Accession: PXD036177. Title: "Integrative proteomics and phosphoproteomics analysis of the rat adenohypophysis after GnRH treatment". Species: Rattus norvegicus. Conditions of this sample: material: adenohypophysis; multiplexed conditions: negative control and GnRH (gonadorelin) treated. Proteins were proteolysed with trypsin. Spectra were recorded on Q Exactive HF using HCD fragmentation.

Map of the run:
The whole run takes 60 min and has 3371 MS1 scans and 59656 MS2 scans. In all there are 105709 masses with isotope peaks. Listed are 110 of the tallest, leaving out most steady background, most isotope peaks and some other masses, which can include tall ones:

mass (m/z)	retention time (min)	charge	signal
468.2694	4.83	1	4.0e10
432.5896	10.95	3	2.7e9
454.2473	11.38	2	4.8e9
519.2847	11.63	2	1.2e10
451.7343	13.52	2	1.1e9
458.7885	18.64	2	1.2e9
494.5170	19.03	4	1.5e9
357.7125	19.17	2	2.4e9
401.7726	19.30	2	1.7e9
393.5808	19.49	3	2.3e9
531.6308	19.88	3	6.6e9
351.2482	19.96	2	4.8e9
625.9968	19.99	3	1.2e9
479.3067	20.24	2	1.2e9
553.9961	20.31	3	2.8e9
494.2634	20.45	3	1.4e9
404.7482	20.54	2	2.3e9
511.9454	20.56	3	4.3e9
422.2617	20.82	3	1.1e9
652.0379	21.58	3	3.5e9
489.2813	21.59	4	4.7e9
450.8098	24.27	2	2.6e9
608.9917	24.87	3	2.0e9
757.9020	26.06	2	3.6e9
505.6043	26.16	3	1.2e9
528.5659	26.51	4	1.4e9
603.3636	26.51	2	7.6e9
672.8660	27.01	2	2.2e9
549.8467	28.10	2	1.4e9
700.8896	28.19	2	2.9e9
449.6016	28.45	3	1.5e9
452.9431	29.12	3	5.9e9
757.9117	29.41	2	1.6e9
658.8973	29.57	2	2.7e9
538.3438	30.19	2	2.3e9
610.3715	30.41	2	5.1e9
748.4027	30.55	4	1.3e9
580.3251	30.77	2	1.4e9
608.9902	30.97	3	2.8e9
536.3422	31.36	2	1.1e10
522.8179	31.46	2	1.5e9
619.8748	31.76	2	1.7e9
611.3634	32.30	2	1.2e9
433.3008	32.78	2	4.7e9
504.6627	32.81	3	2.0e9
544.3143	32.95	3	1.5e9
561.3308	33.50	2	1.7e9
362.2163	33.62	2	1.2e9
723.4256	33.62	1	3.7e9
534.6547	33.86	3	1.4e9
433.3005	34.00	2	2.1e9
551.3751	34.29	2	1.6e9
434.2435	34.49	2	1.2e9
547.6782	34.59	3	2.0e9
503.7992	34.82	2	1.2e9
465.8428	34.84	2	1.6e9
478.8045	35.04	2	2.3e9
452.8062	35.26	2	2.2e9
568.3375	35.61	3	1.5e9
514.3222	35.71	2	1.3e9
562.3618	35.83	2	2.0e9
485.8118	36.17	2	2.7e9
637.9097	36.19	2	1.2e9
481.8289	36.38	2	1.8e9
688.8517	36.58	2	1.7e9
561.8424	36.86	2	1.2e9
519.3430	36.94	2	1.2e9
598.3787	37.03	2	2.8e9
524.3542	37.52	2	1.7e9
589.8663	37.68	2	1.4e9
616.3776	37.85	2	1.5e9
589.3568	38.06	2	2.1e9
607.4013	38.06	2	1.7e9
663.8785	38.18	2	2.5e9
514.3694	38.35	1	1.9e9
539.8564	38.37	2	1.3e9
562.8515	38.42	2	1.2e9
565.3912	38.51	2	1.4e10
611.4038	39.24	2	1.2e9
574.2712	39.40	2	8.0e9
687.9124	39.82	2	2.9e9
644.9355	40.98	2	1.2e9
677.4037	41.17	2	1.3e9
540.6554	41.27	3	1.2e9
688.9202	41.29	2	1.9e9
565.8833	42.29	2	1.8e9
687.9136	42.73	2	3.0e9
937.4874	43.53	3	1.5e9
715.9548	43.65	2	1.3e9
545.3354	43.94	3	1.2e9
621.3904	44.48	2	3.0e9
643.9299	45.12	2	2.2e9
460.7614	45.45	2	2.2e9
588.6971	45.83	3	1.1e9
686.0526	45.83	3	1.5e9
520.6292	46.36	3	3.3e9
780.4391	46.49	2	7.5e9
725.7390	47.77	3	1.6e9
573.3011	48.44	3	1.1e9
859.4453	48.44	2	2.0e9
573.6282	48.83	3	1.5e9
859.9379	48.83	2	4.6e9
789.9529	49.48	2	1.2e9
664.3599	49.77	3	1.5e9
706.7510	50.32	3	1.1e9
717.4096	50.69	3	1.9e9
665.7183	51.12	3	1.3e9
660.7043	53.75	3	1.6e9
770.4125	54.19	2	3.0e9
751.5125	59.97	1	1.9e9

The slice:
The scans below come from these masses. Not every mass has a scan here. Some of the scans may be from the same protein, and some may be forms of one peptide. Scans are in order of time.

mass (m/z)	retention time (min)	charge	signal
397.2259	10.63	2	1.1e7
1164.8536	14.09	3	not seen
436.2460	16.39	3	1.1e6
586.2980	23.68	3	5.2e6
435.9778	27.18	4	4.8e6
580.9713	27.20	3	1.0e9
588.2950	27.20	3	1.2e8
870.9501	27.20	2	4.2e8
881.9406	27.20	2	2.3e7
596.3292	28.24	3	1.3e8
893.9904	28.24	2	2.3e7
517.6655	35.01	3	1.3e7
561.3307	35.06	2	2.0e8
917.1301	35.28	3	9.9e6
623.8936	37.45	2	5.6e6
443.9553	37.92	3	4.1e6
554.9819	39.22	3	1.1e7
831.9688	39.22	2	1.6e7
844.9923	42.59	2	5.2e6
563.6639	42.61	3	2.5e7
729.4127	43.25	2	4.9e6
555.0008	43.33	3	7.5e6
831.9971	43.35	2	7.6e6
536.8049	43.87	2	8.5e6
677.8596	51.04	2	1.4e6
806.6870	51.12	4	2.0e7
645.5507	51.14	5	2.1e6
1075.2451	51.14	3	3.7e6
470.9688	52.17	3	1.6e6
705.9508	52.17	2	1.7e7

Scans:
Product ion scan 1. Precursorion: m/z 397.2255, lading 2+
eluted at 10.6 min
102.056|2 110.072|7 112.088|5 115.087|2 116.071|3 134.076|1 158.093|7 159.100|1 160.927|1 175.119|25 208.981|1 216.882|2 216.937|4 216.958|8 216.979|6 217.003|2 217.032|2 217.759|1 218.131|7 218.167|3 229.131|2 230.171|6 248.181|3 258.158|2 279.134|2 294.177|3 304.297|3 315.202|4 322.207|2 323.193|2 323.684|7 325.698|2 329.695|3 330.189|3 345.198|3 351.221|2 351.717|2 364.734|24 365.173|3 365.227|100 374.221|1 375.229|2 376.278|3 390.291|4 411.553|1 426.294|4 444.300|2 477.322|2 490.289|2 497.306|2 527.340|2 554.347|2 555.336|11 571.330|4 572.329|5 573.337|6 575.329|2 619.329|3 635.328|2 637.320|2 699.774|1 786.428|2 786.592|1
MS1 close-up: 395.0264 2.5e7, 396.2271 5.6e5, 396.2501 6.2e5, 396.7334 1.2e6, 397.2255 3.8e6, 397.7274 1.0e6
Best candidate: none found

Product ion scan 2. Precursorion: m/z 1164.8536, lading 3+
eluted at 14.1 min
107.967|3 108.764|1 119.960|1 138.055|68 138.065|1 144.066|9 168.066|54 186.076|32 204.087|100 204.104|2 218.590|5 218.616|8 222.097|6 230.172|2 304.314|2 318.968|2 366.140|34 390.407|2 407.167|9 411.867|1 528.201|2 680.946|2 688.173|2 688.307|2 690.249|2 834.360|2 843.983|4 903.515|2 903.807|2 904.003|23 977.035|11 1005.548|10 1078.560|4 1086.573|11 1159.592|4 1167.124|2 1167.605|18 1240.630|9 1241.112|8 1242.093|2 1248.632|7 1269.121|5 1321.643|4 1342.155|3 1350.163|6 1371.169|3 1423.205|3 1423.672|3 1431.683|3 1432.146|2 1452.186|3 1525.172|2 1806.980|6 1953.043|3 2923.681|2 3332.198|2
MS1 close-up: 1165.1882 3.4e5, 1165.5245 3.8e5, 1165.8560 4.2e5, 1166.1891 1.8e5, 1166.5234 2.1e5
Best candidate: no confident match

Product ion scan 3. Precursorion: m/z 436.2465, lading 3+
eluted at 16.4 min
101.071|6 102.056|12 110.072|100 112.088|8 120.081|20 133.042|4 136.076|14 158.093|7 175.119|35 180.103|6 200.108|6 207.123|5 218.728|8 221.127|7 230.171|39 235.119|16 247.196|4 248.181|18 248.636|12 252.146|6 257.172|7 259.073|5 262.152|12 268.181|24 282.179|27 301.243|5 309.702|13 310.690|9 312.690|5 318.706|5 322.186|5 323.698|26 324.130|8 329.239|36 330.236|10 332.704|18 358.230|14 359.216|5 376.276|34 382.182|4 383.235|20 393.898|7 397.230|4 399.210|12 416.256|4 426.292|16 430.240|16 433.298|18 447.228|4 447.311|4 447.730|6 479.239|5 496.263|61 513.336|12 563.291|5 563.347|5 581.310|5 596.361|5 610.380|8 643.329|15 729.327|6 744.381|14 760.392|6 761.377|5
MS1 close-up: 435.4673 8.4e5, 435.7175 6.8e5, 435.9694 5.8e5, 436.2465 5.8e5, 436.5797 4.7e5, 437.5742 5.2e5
Best candidate: [TMT6plex]-VPHTFPHSR
How sure: 99%
Assigned peaks: 110.072 is Imm-H; 112.088 is Imm-R-NH3; 120.081 is Imm-F; 158.093 is y1-NH3; 175.119 is y1; 200.108 is y3^2+; 207.123 is int. PH-CO; 230.171 is whole tag; 235.119 is int. PH; 248.636 is y4^2+; 262.152 is y2; 282.179 is b3^2+; 301.243 is a1; 323.698 is b4-H2O^2+; 329.239 is b1; 332.704 is b4^2+; 382.182 is y3-NH3; 397.230 is b5-H2O^2+; 399.210 is y3; 426.292 is b2; 430.240 is precursor-H2O^3+; 479.239 is y4-NH3; 496.263 is y4; 563.347 is b3; 643.329 is y5; 744.381 is y6

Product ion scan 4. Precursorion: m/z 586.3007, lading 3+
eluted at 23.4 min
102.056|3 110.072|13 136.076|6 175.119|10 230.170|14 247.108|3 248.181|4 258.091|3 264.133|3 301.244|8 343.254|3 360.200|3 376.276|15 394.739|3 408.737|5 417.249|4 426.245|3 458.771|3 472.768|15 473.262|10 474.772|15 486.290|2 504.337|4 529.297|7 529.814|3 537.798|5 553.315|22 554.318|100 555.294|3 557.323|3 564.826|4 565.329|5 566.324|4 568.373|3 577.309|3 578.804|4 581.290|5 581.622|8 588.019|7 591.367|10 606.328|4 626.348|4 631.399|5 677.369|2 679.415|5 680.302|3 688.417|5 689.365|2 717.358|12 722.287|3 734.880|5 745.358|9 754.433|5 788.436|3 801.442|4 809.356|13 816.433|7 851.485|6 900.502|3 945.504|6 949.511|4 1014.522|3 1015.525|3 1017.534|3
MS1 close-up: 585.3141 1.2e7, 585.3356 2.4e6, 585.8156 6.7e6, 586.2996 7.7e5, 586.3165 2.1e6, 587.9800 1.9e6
Best candidate: [TMT6plex]-M[Oxidation]DSTEPPYSQK[TMT6plex]
How sure: 99%
Assigned peaks: 102.056 is Imm-E; 136.076 is Imm-Y; 230.170 is whole tag; 376.276 is y1; 426.245 is y5^2+; 474.772 is y6^2+; 504.337 is y2; 591.367 is y3; 745.358 is b5-CH4SO; 754.433 is y4; 809.356 is b5; 851.485 is y5

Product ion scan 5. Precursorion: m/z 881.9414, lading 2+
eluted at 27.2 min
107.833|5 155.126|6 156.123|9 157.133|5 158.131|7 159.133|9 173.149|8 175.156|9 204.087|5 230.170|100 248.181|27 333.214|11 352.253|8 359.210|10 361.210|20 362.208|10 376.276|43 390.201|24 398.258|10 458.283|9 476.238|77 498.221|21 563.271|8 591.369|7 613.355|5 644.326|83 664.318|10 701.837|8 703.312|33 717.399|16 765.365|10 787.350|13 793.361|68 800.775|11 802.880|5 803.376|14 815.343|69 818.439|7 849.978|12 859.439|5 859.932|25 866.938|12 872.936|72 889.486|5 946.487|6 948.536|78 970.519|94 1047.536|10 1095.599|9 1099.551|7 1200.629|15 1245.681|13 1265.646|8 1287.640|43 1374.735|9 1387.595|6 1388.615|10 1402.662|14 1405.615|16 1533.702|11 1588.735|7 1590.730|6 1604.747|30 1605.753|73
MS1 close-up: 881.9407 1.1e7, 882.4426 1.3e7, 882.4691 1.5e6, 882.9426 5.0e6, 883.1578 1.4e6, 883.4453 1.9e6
Relative to scan 4, this peptide measures about 5.99 Da heavier. Shared peaks include that scan's y1 and y3. Moved by the same mass: that scan's b5 to 815.343.
Best candidate: [TMT6plex]-MDSTEPPYSQK[TMT6plex], carrying a sodium ion in place of a proton (+21.982 Da) at an undetermined site
How sure: 90%
Assigned peaks: 230.170 is whole tag; 333.214 is a1; 361.210 is b1; 376.276 is y1; 476.238 is b2; 563.271 is b3; 591.369 is y3; 644.326 is y9^2+; 664.318 is b4; 701.837 is y10^2+; 787.350 is a5; 815.343 is b5; 872.936 is precursor-H2O^2+; 948.536 is y6; 1099.551 is y7; 1287.640 is y9; 1387.595 is b10; 1402.662 is y10

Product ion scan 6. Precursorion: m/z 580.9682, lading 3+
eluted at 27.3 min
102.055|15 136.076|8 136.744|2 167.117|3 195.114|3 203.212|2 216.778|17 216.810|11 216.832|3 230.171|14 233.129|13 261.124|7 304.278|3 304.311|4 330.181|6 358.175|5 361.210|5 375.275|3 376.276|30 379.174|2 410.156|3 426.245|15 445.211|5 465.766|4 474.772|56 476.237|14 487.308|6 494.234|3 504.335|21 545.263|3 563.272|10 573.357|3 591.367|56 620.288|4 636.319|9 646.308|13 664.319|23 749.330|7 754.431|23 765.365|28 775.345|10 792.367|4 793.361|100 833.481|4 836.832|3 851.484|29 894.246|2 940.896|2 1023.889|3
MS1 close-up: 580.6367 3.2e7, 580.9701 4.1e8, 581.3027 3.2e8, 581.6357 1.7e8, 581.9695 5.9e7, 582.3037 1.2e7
Against scan 4, this peptide measures about 16.00 Da lighter. Shared peaks include that scan's y1, y2, y3, y4, y5, y5^2+ and y6^2+. Shifted by that mass: that scan's b5 to 793.361.
Best candidate: [TMT6plex]-MDSTEPPYSQK[TMT6plex]
How sure: 99%
Assigned peaks: 102.055 is Imm-E; 136.076 is Imm-Y; 167.117 is int. PP-CO; 195.114 is int. PP; 230.171 is whole tag; 233.129 is int. PY-CO; 261.124 is int. PY; 358.175 is int. PPY; 361.210 is b1; 376.276 is y1; 426.245 is y5^2+; 445.211 is int. PPYS; 465.766 is y6-H2O^2+; 474.772 is y6^2+; 476.237 is b2; 487.308 is y2-NH3; 504.335 is y2; 545.263 is b3-H2O; 563.272 is b3; 573.357 is y3-H2O; 591.367 is y3; 636.319 is a4; 646.308 is b4-H2O; 664.319 is b4; 754.431 is y4; 765.365 is a5; 775.345 is b5-H2O; 793.361 is b5; 851.484 is y5

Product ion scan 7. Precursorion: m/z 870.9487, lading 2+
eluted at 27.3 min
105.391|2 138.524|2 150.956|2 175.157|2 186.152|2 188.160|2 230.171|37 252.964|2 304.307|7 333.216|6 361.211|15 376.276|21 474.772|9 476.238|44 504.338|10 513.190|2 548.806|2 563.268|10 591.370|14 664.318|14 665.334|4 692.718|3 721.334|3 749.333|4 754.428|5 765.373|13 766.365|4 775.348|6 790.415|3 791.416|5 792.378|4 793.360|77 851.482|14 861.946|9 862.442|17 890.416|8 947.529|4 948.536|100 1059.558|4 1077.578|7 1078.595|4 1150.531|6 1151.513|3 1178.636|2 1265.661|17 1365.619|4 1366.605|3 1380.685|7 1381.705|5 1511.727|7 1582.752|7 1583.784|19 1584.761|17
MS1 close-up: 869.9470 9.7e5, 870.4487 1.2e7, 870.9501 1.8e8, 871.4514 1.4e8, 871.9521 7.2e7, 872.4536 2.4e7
The same neutral mass as scan 6, at another charge and at about the same time. Recurring here: scan 6's b4, b5, y1, y2, y3, y4, y5 and y6^2+.
Best candidate: [TMT6plex]-MDSTEPPYSQK[TMT6plex]
How sure: 99%
Assigned peaks: 230.171 is whole tag; 333.216 is a1; 361.211 is b1; 376.276 is y1; 474.772 is y6^2+; 476.238 is b2; 504.338 is y2; 563.268 is b3; 591.370 is y3; 664.318 is b4; 754.428 is y4; 775.348 is b5-H2O; 793.360 is b5; 851.482 is y5; 861.946 is precursor-H2O^2+; 862.442 is precursor-NH3^2+; 890.416 is b6; 948.536 is y6; 1077.578 is y7; 1150.531 is b8; 1178.636 is y8; 1265.661 is y9; 1365.619 is b10; 1380.685 is y10

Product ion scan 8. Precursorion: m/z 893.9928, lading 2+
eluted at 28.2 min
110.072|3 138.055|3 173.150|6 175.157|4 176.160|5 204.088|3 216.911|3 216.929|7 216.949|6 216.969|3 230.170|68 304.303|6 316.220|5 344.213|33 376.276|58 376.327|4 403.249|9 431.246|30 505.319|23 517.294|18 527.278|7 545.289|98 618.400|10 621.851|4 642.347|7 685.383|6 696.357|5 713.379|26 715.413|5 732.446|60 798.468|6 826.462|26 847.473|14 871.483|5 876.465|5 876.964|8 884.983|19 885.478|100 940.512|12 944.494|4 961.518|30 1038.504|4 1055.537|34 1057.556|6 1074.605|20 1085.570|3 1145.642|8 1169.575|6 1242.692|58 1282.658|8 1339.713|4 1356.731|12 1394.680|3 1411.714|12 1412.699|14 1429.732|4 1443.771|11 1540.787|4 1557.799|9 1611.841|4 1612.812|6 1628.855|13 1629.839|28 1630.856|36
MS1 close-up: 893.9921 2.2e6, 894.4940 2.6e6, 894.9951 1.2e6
Best candidate: [TMT6plex]-NSNPALNDNLEK[TMT6plex]
How sure: 99%
Assigned peaks: 230.170 is whole tag; 316.220 is a1; 344.213 is b1; 376.276 is y1; 403.249 is a2; 431.246 is b2; 505.319 is y2; 517.294 is a3; 527.278 is b3-H2O; 545.289 is b3; 618.400 is y3; 621.851 is y9^2+; 642.347 is b4; 685.383 is a5; 696.357 is b5-NH3; 713.379 is b5; 715.413 is y4-NH3; 732.446 is y4; 798.468 is a6; 826.462 is b6; 847.473 is y5; 884.983 is precursor-H2O^2+; 885.478 is precursor-NH3^2+; 940.512 is b7; 944.494 is y6-NH3; 961.518 is y6; 1038.504 is b8-NH3; 1055.537 is b8; 1074.605 is y7; 1145.642 is y8; 1169.575 is b9; 1242.692 is y9; 1282.658 is b10; 1339.713 is y10-NH3; 1356.731 is y10; 1394.680 is b11-NH3; 1411.714 is b11; 1443.771 is y11

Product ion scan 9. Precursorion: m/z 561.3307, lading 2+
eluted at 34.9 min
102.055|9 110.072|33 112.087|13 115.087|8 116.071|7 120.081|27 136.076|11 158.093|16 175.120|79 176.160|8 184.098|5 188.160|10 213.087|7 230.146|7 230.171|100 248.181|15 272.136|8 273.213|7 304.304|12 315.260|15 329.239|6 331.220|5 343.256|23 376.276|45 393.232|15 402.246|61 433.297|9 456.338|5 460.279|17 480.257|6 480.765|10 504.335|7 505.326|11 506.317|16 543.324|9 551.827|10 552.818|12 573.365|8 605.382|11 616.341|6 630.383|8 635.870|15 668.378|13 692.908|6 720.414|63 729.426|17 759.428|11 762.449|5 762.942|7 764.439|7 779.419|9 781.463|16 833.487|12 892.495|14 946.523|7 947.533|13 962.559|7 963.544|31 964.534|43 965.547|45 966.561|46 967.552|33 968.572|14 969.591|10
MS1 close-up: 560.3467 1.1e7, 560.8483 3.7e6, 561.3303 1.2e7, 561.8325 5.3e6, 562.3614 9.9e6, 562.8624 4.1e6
Best candidate: [TMT6plex]-YIVDLNR
How sure: 99%
Assigned peaks: 112.087 is Imm-R-NH3; 136.076 is Imm-Y; 158.093 is y1-NH3; 175.120 is y1; 230.171 is whole tag; 272.136 is y2-NH3; 393.232 is b1; 402.246 is y3; 506.317 is b2; 552.818 is precursor-NH3^2+; 605.382 is b3; 616.341 is y5; 720.414 is b4; 729.426 is y6; 833.487 is b5; 947.533 is b6
Apparently also in the isolation window: [TMT6plex]-VMLGETNPADSK[TMT6plex]PGTIR [z=4] - 460.279 is b2; 543.324 is y5; 573.365 is b3; 630.383 is b4; 759.428 is b5

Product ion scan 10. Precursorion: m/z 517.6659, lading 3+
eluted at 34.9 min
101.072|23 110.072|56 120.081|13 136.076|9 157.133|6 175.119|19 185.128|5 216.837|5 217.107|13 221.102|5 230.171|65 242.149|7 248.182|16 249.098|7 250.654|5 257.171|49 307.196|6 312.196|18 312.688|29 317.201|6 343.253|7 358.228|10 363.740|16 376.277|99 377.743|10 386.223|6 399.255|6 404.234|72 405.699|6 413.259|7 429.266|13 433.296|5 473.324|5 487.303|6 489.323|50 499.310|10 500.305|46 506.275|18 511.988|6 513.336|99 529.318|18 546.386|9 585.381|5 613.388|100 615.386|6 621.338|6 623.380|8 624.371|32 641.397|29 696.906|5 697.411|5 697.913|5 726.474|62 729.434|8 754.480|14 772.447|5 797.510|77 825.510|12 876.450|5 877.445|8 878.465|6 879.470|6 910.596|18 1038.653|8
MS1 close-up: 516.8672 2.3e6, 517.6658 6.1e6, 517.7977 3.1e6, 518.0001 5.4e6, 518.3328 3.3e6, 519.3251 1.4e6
Best candidate: [TMT6plex]-QAALLALQHK[TMT6plex]
How sure: 99%
Assigned peaks: 101.072 is Imm-Q; 110.072 is Imm-H; 157.133 is int. AL-CO; 185.128 is int. AL; 230.171 is whole tag; 242.149 is int. LQ; 257.171 is y2^2+; 312.688 is y3-NH3^2+; 358.228 is b1; 376.277 is y1; 377.743 is y4^2+; 413.259 is y5^2+; 429.266 is b2; 500.305 is b3; 511.988 is precursor-NH3^3+; 513.336 is y2; 613.388 is b4; 623.380 is y3-H2O; 624.371 is y3-NH3; 641.397 is y3; 726.474 is b5; 754.480 is y4; 797.510 is b6; 825.510 is y5; 910.596 is b7; 1038.653 is b8

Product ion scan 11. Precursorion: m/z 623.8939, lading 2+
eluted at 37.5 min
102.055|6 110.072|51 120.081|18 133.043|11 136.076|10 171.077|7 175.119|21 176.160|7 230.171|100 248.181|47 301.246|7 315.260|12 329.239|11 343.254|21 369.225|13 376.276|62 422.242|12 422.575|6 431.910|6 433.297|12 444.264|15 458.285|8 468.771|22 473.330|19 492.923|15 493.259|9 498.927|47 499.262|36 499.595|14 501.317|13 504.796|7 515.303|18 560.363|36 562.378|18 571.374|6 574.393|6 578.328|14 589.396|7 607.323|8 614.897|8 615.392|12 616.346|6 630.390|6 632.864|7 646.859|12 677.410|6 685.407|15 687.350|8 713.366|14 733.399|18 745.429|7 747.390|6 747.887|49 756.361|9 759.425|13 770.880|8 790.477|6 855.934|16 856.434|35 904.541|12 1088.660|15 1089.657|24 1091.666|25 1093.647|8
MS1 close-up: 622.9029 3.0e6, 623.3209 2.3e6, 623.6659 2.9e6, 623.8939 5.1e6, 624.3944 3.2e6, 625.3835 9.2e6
Best candidate: not identified

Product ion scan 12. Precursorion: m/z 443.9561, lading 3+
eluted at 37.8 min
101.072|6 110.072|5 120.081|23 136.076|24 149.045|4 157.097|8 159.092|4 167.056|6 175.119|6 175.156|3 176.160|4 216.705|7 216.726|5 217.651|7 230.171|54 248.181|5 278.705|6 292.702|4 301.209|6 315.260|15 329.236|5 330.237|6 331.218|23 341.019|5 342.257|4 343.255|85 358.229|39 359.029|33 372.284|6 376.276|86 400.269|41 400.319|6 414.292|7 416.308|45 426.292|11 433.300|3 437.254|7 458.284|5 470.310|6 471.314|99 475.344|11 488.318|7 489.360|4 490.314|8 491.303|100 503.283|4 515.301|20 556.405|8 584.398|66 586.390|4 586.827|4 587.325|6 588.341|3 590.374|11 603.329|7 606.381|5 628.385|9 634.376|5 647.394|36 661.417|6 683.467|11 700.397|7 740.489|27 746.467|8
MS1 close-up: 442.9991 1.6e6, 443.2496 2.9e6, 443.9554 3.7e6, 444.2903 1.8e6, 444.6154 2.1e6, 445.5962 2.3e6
Best candidate: [TMT6plex]-QLIVGVN[Deamidated]K[TMT6plex]
How sure: 98%
Assigned peaks: 101.072 is Imm-Q; 157.097 is int. VG; 230.171 is whole tag; 330.237 is a1; 358.229 is b1; 376.276 is y1; 471.314 is b2; 491.303 is y2; 556.405 is a3; 584.398 is b3; 590.374 is y3; 647.394 is y4; 683.467 is b4; 740.489 is b5; 746.467 is y5

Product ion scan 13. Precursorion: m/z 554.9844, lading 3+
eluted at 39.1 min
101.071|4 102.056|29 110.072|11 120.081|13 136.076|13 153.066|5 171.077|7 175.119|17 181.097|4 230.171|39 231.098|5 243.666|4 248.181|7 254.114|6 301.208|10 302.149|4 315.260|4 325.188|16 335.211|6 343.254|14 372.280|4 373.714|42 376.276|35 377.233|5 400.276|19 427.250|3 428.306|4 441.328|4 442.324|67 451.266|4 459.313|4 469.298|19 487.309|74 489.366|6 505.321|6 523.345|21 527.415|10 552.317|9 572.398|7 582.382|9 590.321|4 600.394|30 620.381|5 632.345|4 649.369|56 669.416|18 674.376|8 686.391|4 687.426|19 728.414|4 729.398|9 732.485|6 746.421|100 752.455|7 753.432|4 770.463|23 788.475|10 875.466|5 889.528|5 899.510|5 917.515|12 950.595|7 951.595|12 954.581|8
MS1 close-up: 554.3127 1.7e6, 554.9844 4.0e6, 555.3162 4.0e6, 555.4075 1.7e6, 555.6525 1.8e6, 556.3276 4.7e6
Best candidate: [TMT6plex]-AVSISTEPPTYLR
How sure: 99%
Assigned peaks: 102.056 is Imm-E; 136.076 is Imm-Y; 175.119 is y1; 230.171 is whole tag; 231.098 is int. TE; 301.208 is b1; 325.188 is y5^2+; 372.280 is a2; 373.714 is y6^2+; 400.276 is b2; 451.266 is y3; 459.313 is a3; 469.298 is b3-H2O; 487.309 is b3; 552.317 is y4; 572.398 is a4; 582.382 is b4-H2O; 600.394 is b4; 649.369 is y5; 669.416 is b5-H2O; 687.426 is b5; 728.414 is y6-H2O; 729.398 is y6-NH3; 746.421 is y6; 770.463 is b6-H2O; 788.475 is b6; 875.466 is y7; 899.510 is b7-H2O; 917.515 is b7

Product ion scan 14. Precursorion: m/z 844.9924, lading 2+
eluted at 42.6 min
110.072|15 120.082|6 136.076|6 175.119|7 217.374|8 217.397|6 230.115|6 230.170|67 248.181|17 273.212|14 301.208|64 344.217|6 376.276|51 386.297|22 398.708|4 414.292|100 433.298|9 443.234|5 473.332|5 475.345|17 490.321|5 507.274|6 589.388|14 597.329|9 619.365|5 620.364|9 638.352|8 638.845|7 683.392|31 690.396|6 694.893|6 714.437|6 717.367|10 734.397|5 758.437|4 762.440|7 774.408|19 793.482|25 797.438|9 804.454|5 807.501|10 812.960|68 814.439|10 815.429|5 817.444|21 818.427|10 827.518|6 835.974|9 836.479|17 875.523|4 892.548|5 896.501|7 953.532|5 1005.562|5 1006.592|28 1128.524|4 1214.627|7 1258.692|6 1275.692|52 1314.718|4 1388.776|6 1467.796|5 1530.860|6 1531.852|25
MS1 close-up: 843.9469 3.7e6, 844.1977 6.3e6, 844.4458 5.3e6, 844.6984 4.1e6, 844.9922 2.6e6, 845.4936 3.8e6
Best candidate: [TMT6plex]-ALPGDNVGFNVK[TMT6plex]
How sure: 99%
Assigned peaks: 120.082 is Imm-F; 230.170 is whole tag; 273.212 is a1; 301.208 is b1; 376.276 is y1; 386.297 is a2; 414.292 is b2; 475.345 is y2; 589.388 is y3; 638.352 is y10^2+; 683.392 is b5; 694.893 is y11^2+; 793.482 is y5; 797.438 is b6; 836.479 is precursor-NH3^2+; 875.523 is y6-NH3; 892.548 is y6; 896.501 is b7; 953.532 is b8; 1006.592 is y7; 1214.627 is b10; 1275.692 is y10; 1388.776 is y11

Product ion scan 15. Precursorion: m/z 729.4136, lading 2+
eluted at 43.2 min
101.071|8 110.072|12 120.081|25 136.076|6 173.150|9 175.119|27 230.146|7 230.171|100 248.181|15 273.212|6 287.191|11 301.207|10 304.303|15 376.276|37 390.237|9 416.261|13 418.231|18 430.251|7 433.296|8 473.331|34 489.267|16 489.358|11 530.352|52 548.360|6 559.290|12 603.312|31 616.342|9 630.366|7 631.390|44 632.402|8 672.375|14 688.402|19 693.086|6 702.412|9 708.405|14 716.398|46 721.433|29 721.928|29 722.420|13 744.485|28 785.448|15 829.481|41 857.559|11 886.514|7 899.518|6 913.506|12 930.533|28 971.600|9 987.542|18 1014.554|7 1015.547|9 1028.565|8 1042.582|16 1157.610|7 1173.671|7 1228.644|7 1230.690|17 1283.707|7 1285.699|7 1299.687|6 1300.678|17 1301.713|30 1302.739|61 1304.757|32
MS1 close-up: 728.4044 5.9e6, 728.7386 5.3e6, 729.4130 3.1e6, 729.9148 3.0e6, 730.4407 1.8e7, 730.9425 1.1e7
Best candidate: [TMT6plex]-AEELIQEIQR
How sure: 90%
Assigned peaks: 101.071 is Imm-Q; 175.119 is y1; 230.171 is whole tag; 273.212 is a1; 301.207 is b1; 416.261 is y3; 430.251 is b2; 559.290 is b3; 672.375 is b4; 785.448 is b5; 899.518 is y7; 913.506 is b6; 1028.565 is y8; 1042.582 is b7; 1157.610 is y9; 1283.707 is b9

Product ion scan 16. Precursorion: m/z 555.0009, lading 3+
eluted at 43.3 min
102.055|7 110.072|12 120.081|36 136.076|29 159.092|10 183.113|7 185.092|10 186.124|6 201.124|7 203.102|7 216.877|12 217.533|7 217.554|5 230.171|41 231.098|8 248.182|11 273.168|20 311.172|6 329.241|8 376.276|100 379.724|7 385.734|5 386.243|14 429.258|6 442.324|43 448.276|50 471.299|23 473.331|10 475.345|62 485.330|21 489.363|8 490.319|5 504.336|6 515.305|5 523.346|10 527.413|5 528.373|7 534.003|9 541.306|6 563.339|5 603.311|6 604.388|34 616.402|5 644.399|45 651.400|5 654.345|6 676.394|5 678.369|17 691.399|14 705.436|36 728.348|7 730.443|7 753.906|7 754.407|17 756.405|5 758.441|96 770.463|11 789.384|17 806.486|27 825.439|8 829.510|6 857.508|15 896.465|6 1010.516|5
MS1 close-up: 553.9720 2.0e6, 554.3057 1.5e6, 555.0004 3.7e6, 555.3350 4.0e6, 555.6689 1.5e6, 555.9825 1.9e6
Best candidate: [TMT6plex]-FAPVNVTTEVK[TMT6plex]
How sure: 99%
Assigned peaks: 102.055 is Imm-E; 120.081 is Imm-F; 183.113 is int. VT-H2O; 185.092 is int. TT-H2O; 201.124 is int. VT; 203.102 is int. TT; 230.171 is whole tag; 231.098 is int. TE; 311.172 is int. PVN; 376.276 is y1; 448.276 is b2; 475.345 is y2; 604.388 is y3; 616.402 is a4; 644.399 is b4; 705.436 is y4; 730.443 is a5; 758.441 is b5; 806.486 is y5; 829.510 is a6; 857.508 is b6

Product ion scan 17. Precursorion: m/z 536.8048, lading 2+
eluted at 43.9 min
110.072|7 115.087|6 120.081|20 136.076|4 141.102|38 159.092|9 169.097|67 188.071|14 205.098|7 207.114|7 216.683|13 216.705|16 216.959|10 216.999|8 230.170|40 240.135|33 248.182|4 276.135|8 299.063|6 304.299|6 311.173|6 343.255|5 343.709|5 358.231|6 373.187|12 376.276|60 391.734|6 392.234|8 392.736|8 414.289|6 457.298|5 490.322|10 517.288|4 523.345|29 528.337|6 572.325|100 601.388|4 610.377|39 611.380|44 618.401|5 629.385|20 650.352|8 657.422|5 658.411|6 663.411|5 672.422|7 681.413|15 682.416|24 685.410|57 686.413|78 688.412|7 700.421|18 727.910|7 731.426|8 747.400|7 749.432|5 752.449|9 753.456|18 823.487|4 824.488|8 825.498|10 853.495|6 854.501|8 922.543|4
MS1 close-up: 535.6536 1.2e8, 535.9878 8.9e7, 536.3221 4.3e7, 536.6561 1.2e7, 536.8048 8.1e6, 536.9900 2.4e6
Best candidate: [TMT6plex]-LANTAPAW
How sure: 99%
Assigned peaks: 159.092 is Imm-W; 205.098 is y1; 230.170 is whole tag; 276.135 is y2; 343.255 is b1; 373.187 is y3; 414.289 is b2; 528.337 is b3; 601.388 is a4; 611.380 is b4-H2O; 629.385 is b4; 672.422 is a5; 682.416 is b5-H2O; 700.421 is b5
Apparently also in the isolation window: [TMT6plex]-GAVDIPAAASFK[TMT6plex] [z=3] - 358.231 is b2; 376.276 is y1; 457.298 is b3; 523.345 is y2; 572.325 is b4; 610.377 is y3; 681.413 is y4; 685.410 is b5; 752.449 is y5; 823.487 is y6; 853.495 is b7

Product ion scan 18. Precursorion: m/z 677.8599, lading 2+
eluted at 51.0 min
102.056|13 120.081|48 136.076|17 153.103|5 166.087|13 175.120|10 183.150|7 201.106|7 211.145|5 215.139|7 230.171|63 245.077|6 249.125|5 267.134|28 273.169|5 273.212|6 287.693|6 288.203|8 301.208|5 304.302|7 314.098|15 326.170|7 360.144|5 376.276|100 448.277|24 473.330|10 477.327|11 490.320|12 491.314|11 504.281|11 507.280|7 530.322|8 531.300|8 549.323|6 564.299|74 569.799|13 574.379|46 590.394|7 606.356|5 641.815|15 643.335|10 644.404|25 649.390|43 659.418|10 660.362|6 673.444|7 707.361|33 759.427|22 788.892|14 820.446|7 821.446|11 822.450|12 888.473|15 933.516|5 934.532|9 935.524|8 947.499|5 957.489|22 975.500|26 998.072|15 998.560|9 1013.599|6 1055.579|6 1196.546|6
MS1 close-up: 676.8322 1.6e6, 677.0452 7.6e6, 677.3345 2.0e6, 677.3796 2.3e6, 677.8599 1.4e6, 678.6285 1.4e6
Best candidate: [TMT6plex]-FAPVDESITF
How sure: 99%
Assigned peaks: 102.056 is Imm-E; 120.081 is Imm-F; 166.087 is y1; 230.171 is whole tag; 249.125 is y2-H2O; 267.134 is y2; 448.277 is b2; 644.404 is b4; 759.427 is b5; 888.473 is b6; 957.489 is b7-H2O; 975.500 is b7

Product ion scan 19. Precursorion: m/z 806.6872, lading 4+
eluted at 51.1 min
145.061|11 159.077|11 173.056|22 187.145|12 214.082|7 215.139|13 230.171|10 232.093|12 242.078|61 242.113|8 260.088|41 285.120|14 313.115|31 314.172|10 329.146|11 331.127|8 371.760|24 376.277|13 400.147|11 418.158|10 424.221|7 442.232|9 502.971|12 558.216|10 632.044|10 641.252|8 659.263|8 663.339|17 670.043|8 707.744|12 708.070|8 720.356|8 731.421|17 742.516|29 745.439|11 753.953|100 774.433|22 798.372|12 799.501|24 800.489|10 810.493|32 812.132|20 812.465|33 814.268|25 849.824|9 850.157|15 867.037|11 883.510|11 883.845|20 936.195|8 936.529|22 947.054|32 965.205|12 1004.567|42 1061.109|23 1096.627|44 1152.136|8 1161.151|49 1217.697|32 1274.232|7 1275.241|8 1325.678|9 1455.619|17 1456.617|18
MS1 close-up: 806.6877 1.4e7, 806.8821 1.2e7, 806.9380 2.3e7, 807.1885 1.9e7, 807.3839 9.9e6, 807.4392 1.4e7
Best candidate: DGSASGTTLLEALDC[Carbamidomethyl]ILPPTRPTDK[TMT6plex]PLR
How sure: 99%
Assigned peaks: 145.061 is a2; 159.077 is int. SA; 173.056 is b2; 187.145 is int. TL-CO; 215.139 is int. TL; 230.171 is whole tag; 232.093 is a3; 242.078 is b3-H2O; 260.088 is b3; 313.115 is b4-H2O; 314.172 is int. LEA; 331.127 is b4; 371.760 is y4^2+; 400.147 is b5-H2O; 418.158 is b5; 502.971 is y11^3+; 558.216 is b7-H2O; 659.263 is b8-H2O; 670.043 is y15^3+; 707.744 is y16^3+; 731.421 is y17^3+; 742.516 is y4; 745.439 is y11-NH3^2+; 753.953 is y11^2+; 774.433 is y18^3+; 810.493 is y12^2+; 812.132 is y19^3+; 812.465 is y19^3+ M+1; 849.824 is y20^3+; 850.157 is y20^3+ M+1; 867.037 is y13^2+; 883.510 is y21^3+; 883.845 is y21^3+ M+1; 936.195 is y23^3+; 936.529 is y23^3+ M+1; 947.054 is y14^2+; 965.205 is y24^3+; 1004.567 is y15^2+; 1061.109 is y16^2+; 1096.627 is y17^2+; 1152.136 is y18-H2O^2+; 1161.151 is y18^2+; 1217.697 is y19^2+; 1274.232 is y20^2+

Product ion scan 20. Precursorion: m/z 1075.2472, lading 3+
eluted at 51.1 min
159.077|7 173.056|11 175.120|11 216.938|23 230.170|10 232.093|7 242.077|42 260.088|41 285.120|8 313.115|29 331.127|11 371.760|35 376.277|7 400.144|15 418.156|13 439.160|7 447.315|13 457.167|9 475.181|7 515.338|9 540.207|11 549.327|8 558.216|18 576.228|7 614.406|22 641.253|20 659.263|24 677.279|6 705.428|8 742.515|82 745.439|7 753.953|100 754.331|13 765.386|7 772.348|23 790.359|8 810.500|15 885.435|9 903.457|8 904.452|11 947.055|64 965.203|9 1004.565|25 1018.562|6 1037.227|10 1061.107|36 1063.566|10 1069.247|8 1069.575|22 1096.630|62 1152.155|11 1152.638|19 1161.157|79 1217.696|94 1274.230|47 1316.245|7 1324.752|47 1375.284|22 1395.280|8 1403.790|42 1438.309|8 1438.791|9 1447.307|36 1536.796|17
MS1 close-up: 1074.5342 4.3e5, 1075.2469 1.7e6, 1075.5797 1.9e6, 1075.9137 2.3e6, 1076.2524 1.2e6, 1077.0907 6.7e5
Same neutral mass as scan 19, at another charge and at about the same time. Shared peaks include that scan's y12^2+, y14^2+, y15^2+, y16^2+, y17^2+, y18^2+, y19^2+ and y20^2+.
Best candidate: DGSASGTTLLEALDC[Carbamidomethyl]ILPPTRPTDK[TMT6plex]PLR
How sure: 99%
Assigned peaks: 159.077 is int. SA; 173.056 is b2; 175.120 is y1; 230.170 is whole tag; 232.093 is a3; 242.077 is b3-H2O; 260.088 is b3; 313.115 is b4-H2O; 331.127 is b4; 371.760 is y4^2+; 400.144 is b5-H2O; 418.156 is b5; 457.167 is b6-H2O; 475.181 is b6; 558.216 is b7-H2O; 576.228 is b7; 659.263 is b8-H2O; 677.279 is b8; 705.428 is y10^2+; 742.515 is y4; 745.439 is y11-NH3^2+; 753.953 is y11^2+; 772.348 is b9-H2O; 790.359 is b9; 810.500 is y12^2+; 885.435 is b10-H2O; 903.457 is b10; 947.055 is y14^2+; 1004.565 is y15^2+; 1061.107 is y16^2+; 1069.247 is precursor-H2O^3+; 1069.575 is precursor-NH3^3+; 1096.630 is y17^2+; 1152.155 is y18-H2O^2+; 1152.638 is y18-NH3^2+; 1161.157 is y18^2+; 1217.696 is y19^2+; 1274.230 is y20^2+; 1316.245 is y21-NH3^2+; 1324.752 is y21^2+; 1375.284 is y22^2+; 1395.280 is y23-NH3^2+; 1403.790 is y23^2+; 1438.309 is y24-H2O^2+; 1438.791 is y24-NH3^2+; 1447.307 is y24^2+

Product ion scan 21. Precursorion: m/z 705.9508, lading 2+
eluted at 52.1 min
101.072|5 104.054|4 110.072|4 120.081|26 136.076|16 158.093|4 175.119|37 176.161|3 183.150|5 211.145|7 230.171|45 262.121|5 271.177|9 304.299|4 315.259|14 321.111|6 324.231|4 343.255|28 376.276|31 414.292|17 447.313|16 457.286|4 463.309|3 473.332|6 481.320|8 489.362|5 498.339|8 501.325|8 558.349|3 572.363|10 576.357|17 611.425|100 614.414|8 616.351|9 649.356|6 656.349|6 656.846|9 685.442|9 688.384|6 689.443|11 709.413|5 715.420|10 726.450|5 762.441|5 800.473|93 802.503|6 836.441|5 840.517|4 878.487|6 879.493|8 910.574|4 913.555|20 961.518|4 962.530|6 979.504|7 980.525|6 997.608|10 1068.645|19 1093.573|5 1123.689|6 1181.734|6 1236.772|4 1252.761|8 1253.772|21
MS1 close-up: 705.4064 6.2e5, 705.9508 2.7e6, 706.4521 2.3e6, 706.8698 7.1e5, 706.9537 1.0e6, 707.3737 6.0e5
Best candidate: [TMT6plex]-LASALDLPLLR
How sure: 99%
Assigned peaks: 158.093 is y1-NH3; 175.119 is y1; 183.150 is int. LP-CO; 211.145 is int. LP; 230.171 is whole tag; 271.177 is y2-NH3; 315.259 is a1; 324.231 is int. LPL; 343.255 is b1; 414.292 is b2; 473.332 is a3; 481.320 is y4-NH3; 498.339 is y4; 501.325 is b3; 572.363 is b4; 611.425 is y5; 685.442 is b5; 726.450 is y6; 800.473 is b6; 910.574 is y8; 913.555 is b7; 997.608 is y9; 1068.645 is y10; 1123.689 is b9; 1236.772 is b10

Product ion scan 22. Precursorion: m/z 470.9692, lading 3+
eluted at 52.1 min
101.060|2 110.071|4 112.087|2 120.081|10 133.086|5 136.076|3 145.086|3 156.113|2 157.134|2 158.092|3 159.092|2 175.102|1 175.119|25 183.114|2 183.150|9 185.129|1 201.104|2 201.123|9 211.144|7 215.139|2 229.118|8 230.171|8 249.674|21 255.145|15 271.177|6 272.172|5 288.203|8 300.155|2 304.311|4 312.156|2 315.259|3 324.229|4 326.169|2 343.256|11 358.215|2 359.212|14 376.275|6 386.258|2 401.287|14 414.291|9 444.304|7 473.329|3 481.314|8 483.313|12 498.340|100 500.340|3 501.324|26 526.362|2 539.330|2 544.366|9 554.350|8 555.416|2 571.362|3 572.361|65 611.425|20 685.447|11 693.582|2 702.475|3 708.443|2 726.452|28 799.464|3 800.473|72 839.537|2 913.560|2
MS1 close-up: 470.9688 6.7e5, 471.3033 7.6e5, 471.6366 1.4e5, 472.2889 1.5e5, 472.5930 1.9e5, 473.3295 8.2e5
Same neutral mass as scan 21, in a different charge state and at about the same time. Shared peaks include scan 21's b4, b5, b6, b7, y1, y4, y5 and y6.
Best candidate: [TMT6plex]-LASALDLPLLR
How sure: 99%
Assigned peaks: 112.087 is Imm-R-NH3; 157.134 is int. AL-CO; 158.092 is y1-NH3; 175.119 is y1; 183.150 is int. LP-CO; 185.129 is int. AL; 201.123 is int. LD-CO; 211.144 is int. LP; 229.118 is int. LD; 230.171 is whole tag; 249.674 is y4^2+; 271.177 is y2-NH3; 288.203 is y2; 300.155 is int. ALD; 315.259 is a1; 324.229 is int. LPL; 326.169 is int. DLP; 343.256 is b1; 401.287 is y3; 414.291 is b2; 473.329 is a3; 481.314 is y4-NH3; 483.313 is b3-H2O; 498.340 is y4; 501.324 is b3; 544.366 is a4; 554.350 is b4-H2O; 572.361 is b4; 611.425 is y5; 685.447 is b5; 708.443 is y6-H2O; 726.452 is y6; 800.473 is b6; 839.537 is y7; 913.560 is b7

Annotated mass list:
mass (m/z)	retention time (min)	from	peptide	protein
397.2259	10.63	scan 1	unknown	-
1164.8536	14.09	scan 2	unknown	-
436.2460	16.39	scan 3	[TMT6plex]-VPHTFPHSR	Pcm1
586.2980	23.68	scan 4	[TMT6plex]-M[Oxidation]DSTEPPYSQK[TMT6plex]	Eef1a1
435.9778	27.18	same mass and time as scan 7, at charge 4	[TMT6plex]-MDSTEPPYSQK[TMT6plex]	Eef1a1
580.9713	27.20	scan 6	[TMT6plex]-MDSTEPPYSQK[TMT6plex]	Eef1a1
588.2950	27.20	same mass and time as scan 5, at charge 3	[TMT6plex]-MDSTEPPYSQK[TMT6plex] plus a sodium ion in place of a proton (+21.982 Da), site not determined	Eef1a1
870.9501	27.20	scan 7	[TMT6plex]-MDSTEPPYSQK[TMT6plex]	Eef1a1
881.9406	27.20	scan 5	[TMT6plex]-MDSTEPPYSQK[TMT6plex] plus a sodium ion in place of a proton (+21.982 Da), site not determined	Eef1a1
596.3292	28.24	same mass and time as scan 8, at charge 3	[TMT6plex]-NSNPALNDNLEK[TMT6plex]	Clic1
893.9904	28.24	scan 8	[TMT6plex]-NSNPALNDNLEK[TMT6plex]	Clic1
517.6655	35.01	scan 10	[TMT6plex]-QAALLALQHK[TMT6plex]	Pcm1
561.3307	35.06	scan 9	[TMT6plex]-YIVDLNR	Washc5
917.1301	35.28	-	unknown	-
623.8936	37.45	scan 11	unknown	-
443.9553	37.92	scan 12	[TMT6plex]-QLIVGVN[Deamidated]K[TMT6plex]	Eef1a1 (or a close relative)
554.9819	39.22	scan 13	[TMT6plex]-AVSISTEPPTYLR	Smarcb1
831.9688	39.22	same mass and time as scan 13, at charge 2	[TMT6plex]-AVSISTEPPTYLR	Smarcb1
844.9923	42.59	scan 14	[TMT6plex]-ALPGDNVGFNVK[TMT6plex]	Eef1a1 (or a close relative)
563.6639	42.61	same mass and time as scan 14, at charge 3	[TMT6plex]-ALPGDNVGFNVK[TMT6plex]	Eef1a1 (or a close relative)
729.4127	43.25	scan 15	[TMT6plex]-AEELIQEIQR	Rabep2
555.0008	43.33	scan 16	[TMT6plex]-FAPVNVTTEVK[TMT6plex]	Eef1a1
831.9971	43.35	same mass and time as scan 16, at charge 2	[TMT6plex]-FAPVNVTTEVK[TMT6plex]	Eef1a1
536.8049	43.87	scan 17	[TMT6plex]-LANTAPAW	Smarcb1
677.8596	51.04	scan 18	[TMT6plex]-FAPVDESITF	Washc5
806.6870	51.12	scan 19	DGSASGTTLLEALDC[Carbamidomethyl]ILPPTRPTDK[TMT6plex]PLR	Eef1a1
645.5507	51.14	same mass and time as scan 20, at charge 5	DGSASGTTLLEALDC[Carbamidomethyl]ILPPTRPTDK[TMT6plex]PLR	Eef1a1
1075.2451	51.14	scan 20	DGSASGTTLLEALDC[Carbamidomethyl]ILPPTRPTDK[TMT6plex]PLR	Eef1a1
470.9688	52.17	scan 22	[TMT6plex]-LASALDLPLLR	Washc5
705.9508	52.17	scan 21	[TMT6plex]-LASALDLPLLR	Washc5

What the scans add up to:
- Scans 3 and 10: 2 peptides of Pericentriolar material 1 (Pcm1, A0A8I5ZUW5). These scans cover residues 79-87 and 402-411 of its 2128 residues.
- Scans 4, 5, 6, 7, 12, 14, 16, 19 and 20: 5 peptides of Elongation factor 1-alpha 1 (Eef1a1, P62630). These scans cover residues 147-165, 220-247, 280-290 and 302-313 of its 462 residues. 2 of the peptides could also come from a close relative.
- Scans 9, 18, 21 and 22: 3 peptides of WASH complex subunit 5 (Washc5, A0A8I6AFP0). These scans cover residues 105-111, 589-599 and 811-820 of its 1161 residues.
- Scans 13 and 17: 2 peptides of SWI/SNF-related matrix-associated actin-dependent regulator of chromatin subfamily B member 1 (Smarcb1, A0ABK0KYM1). These scans cover residues 132-144 and 401-408 of its 408 residues.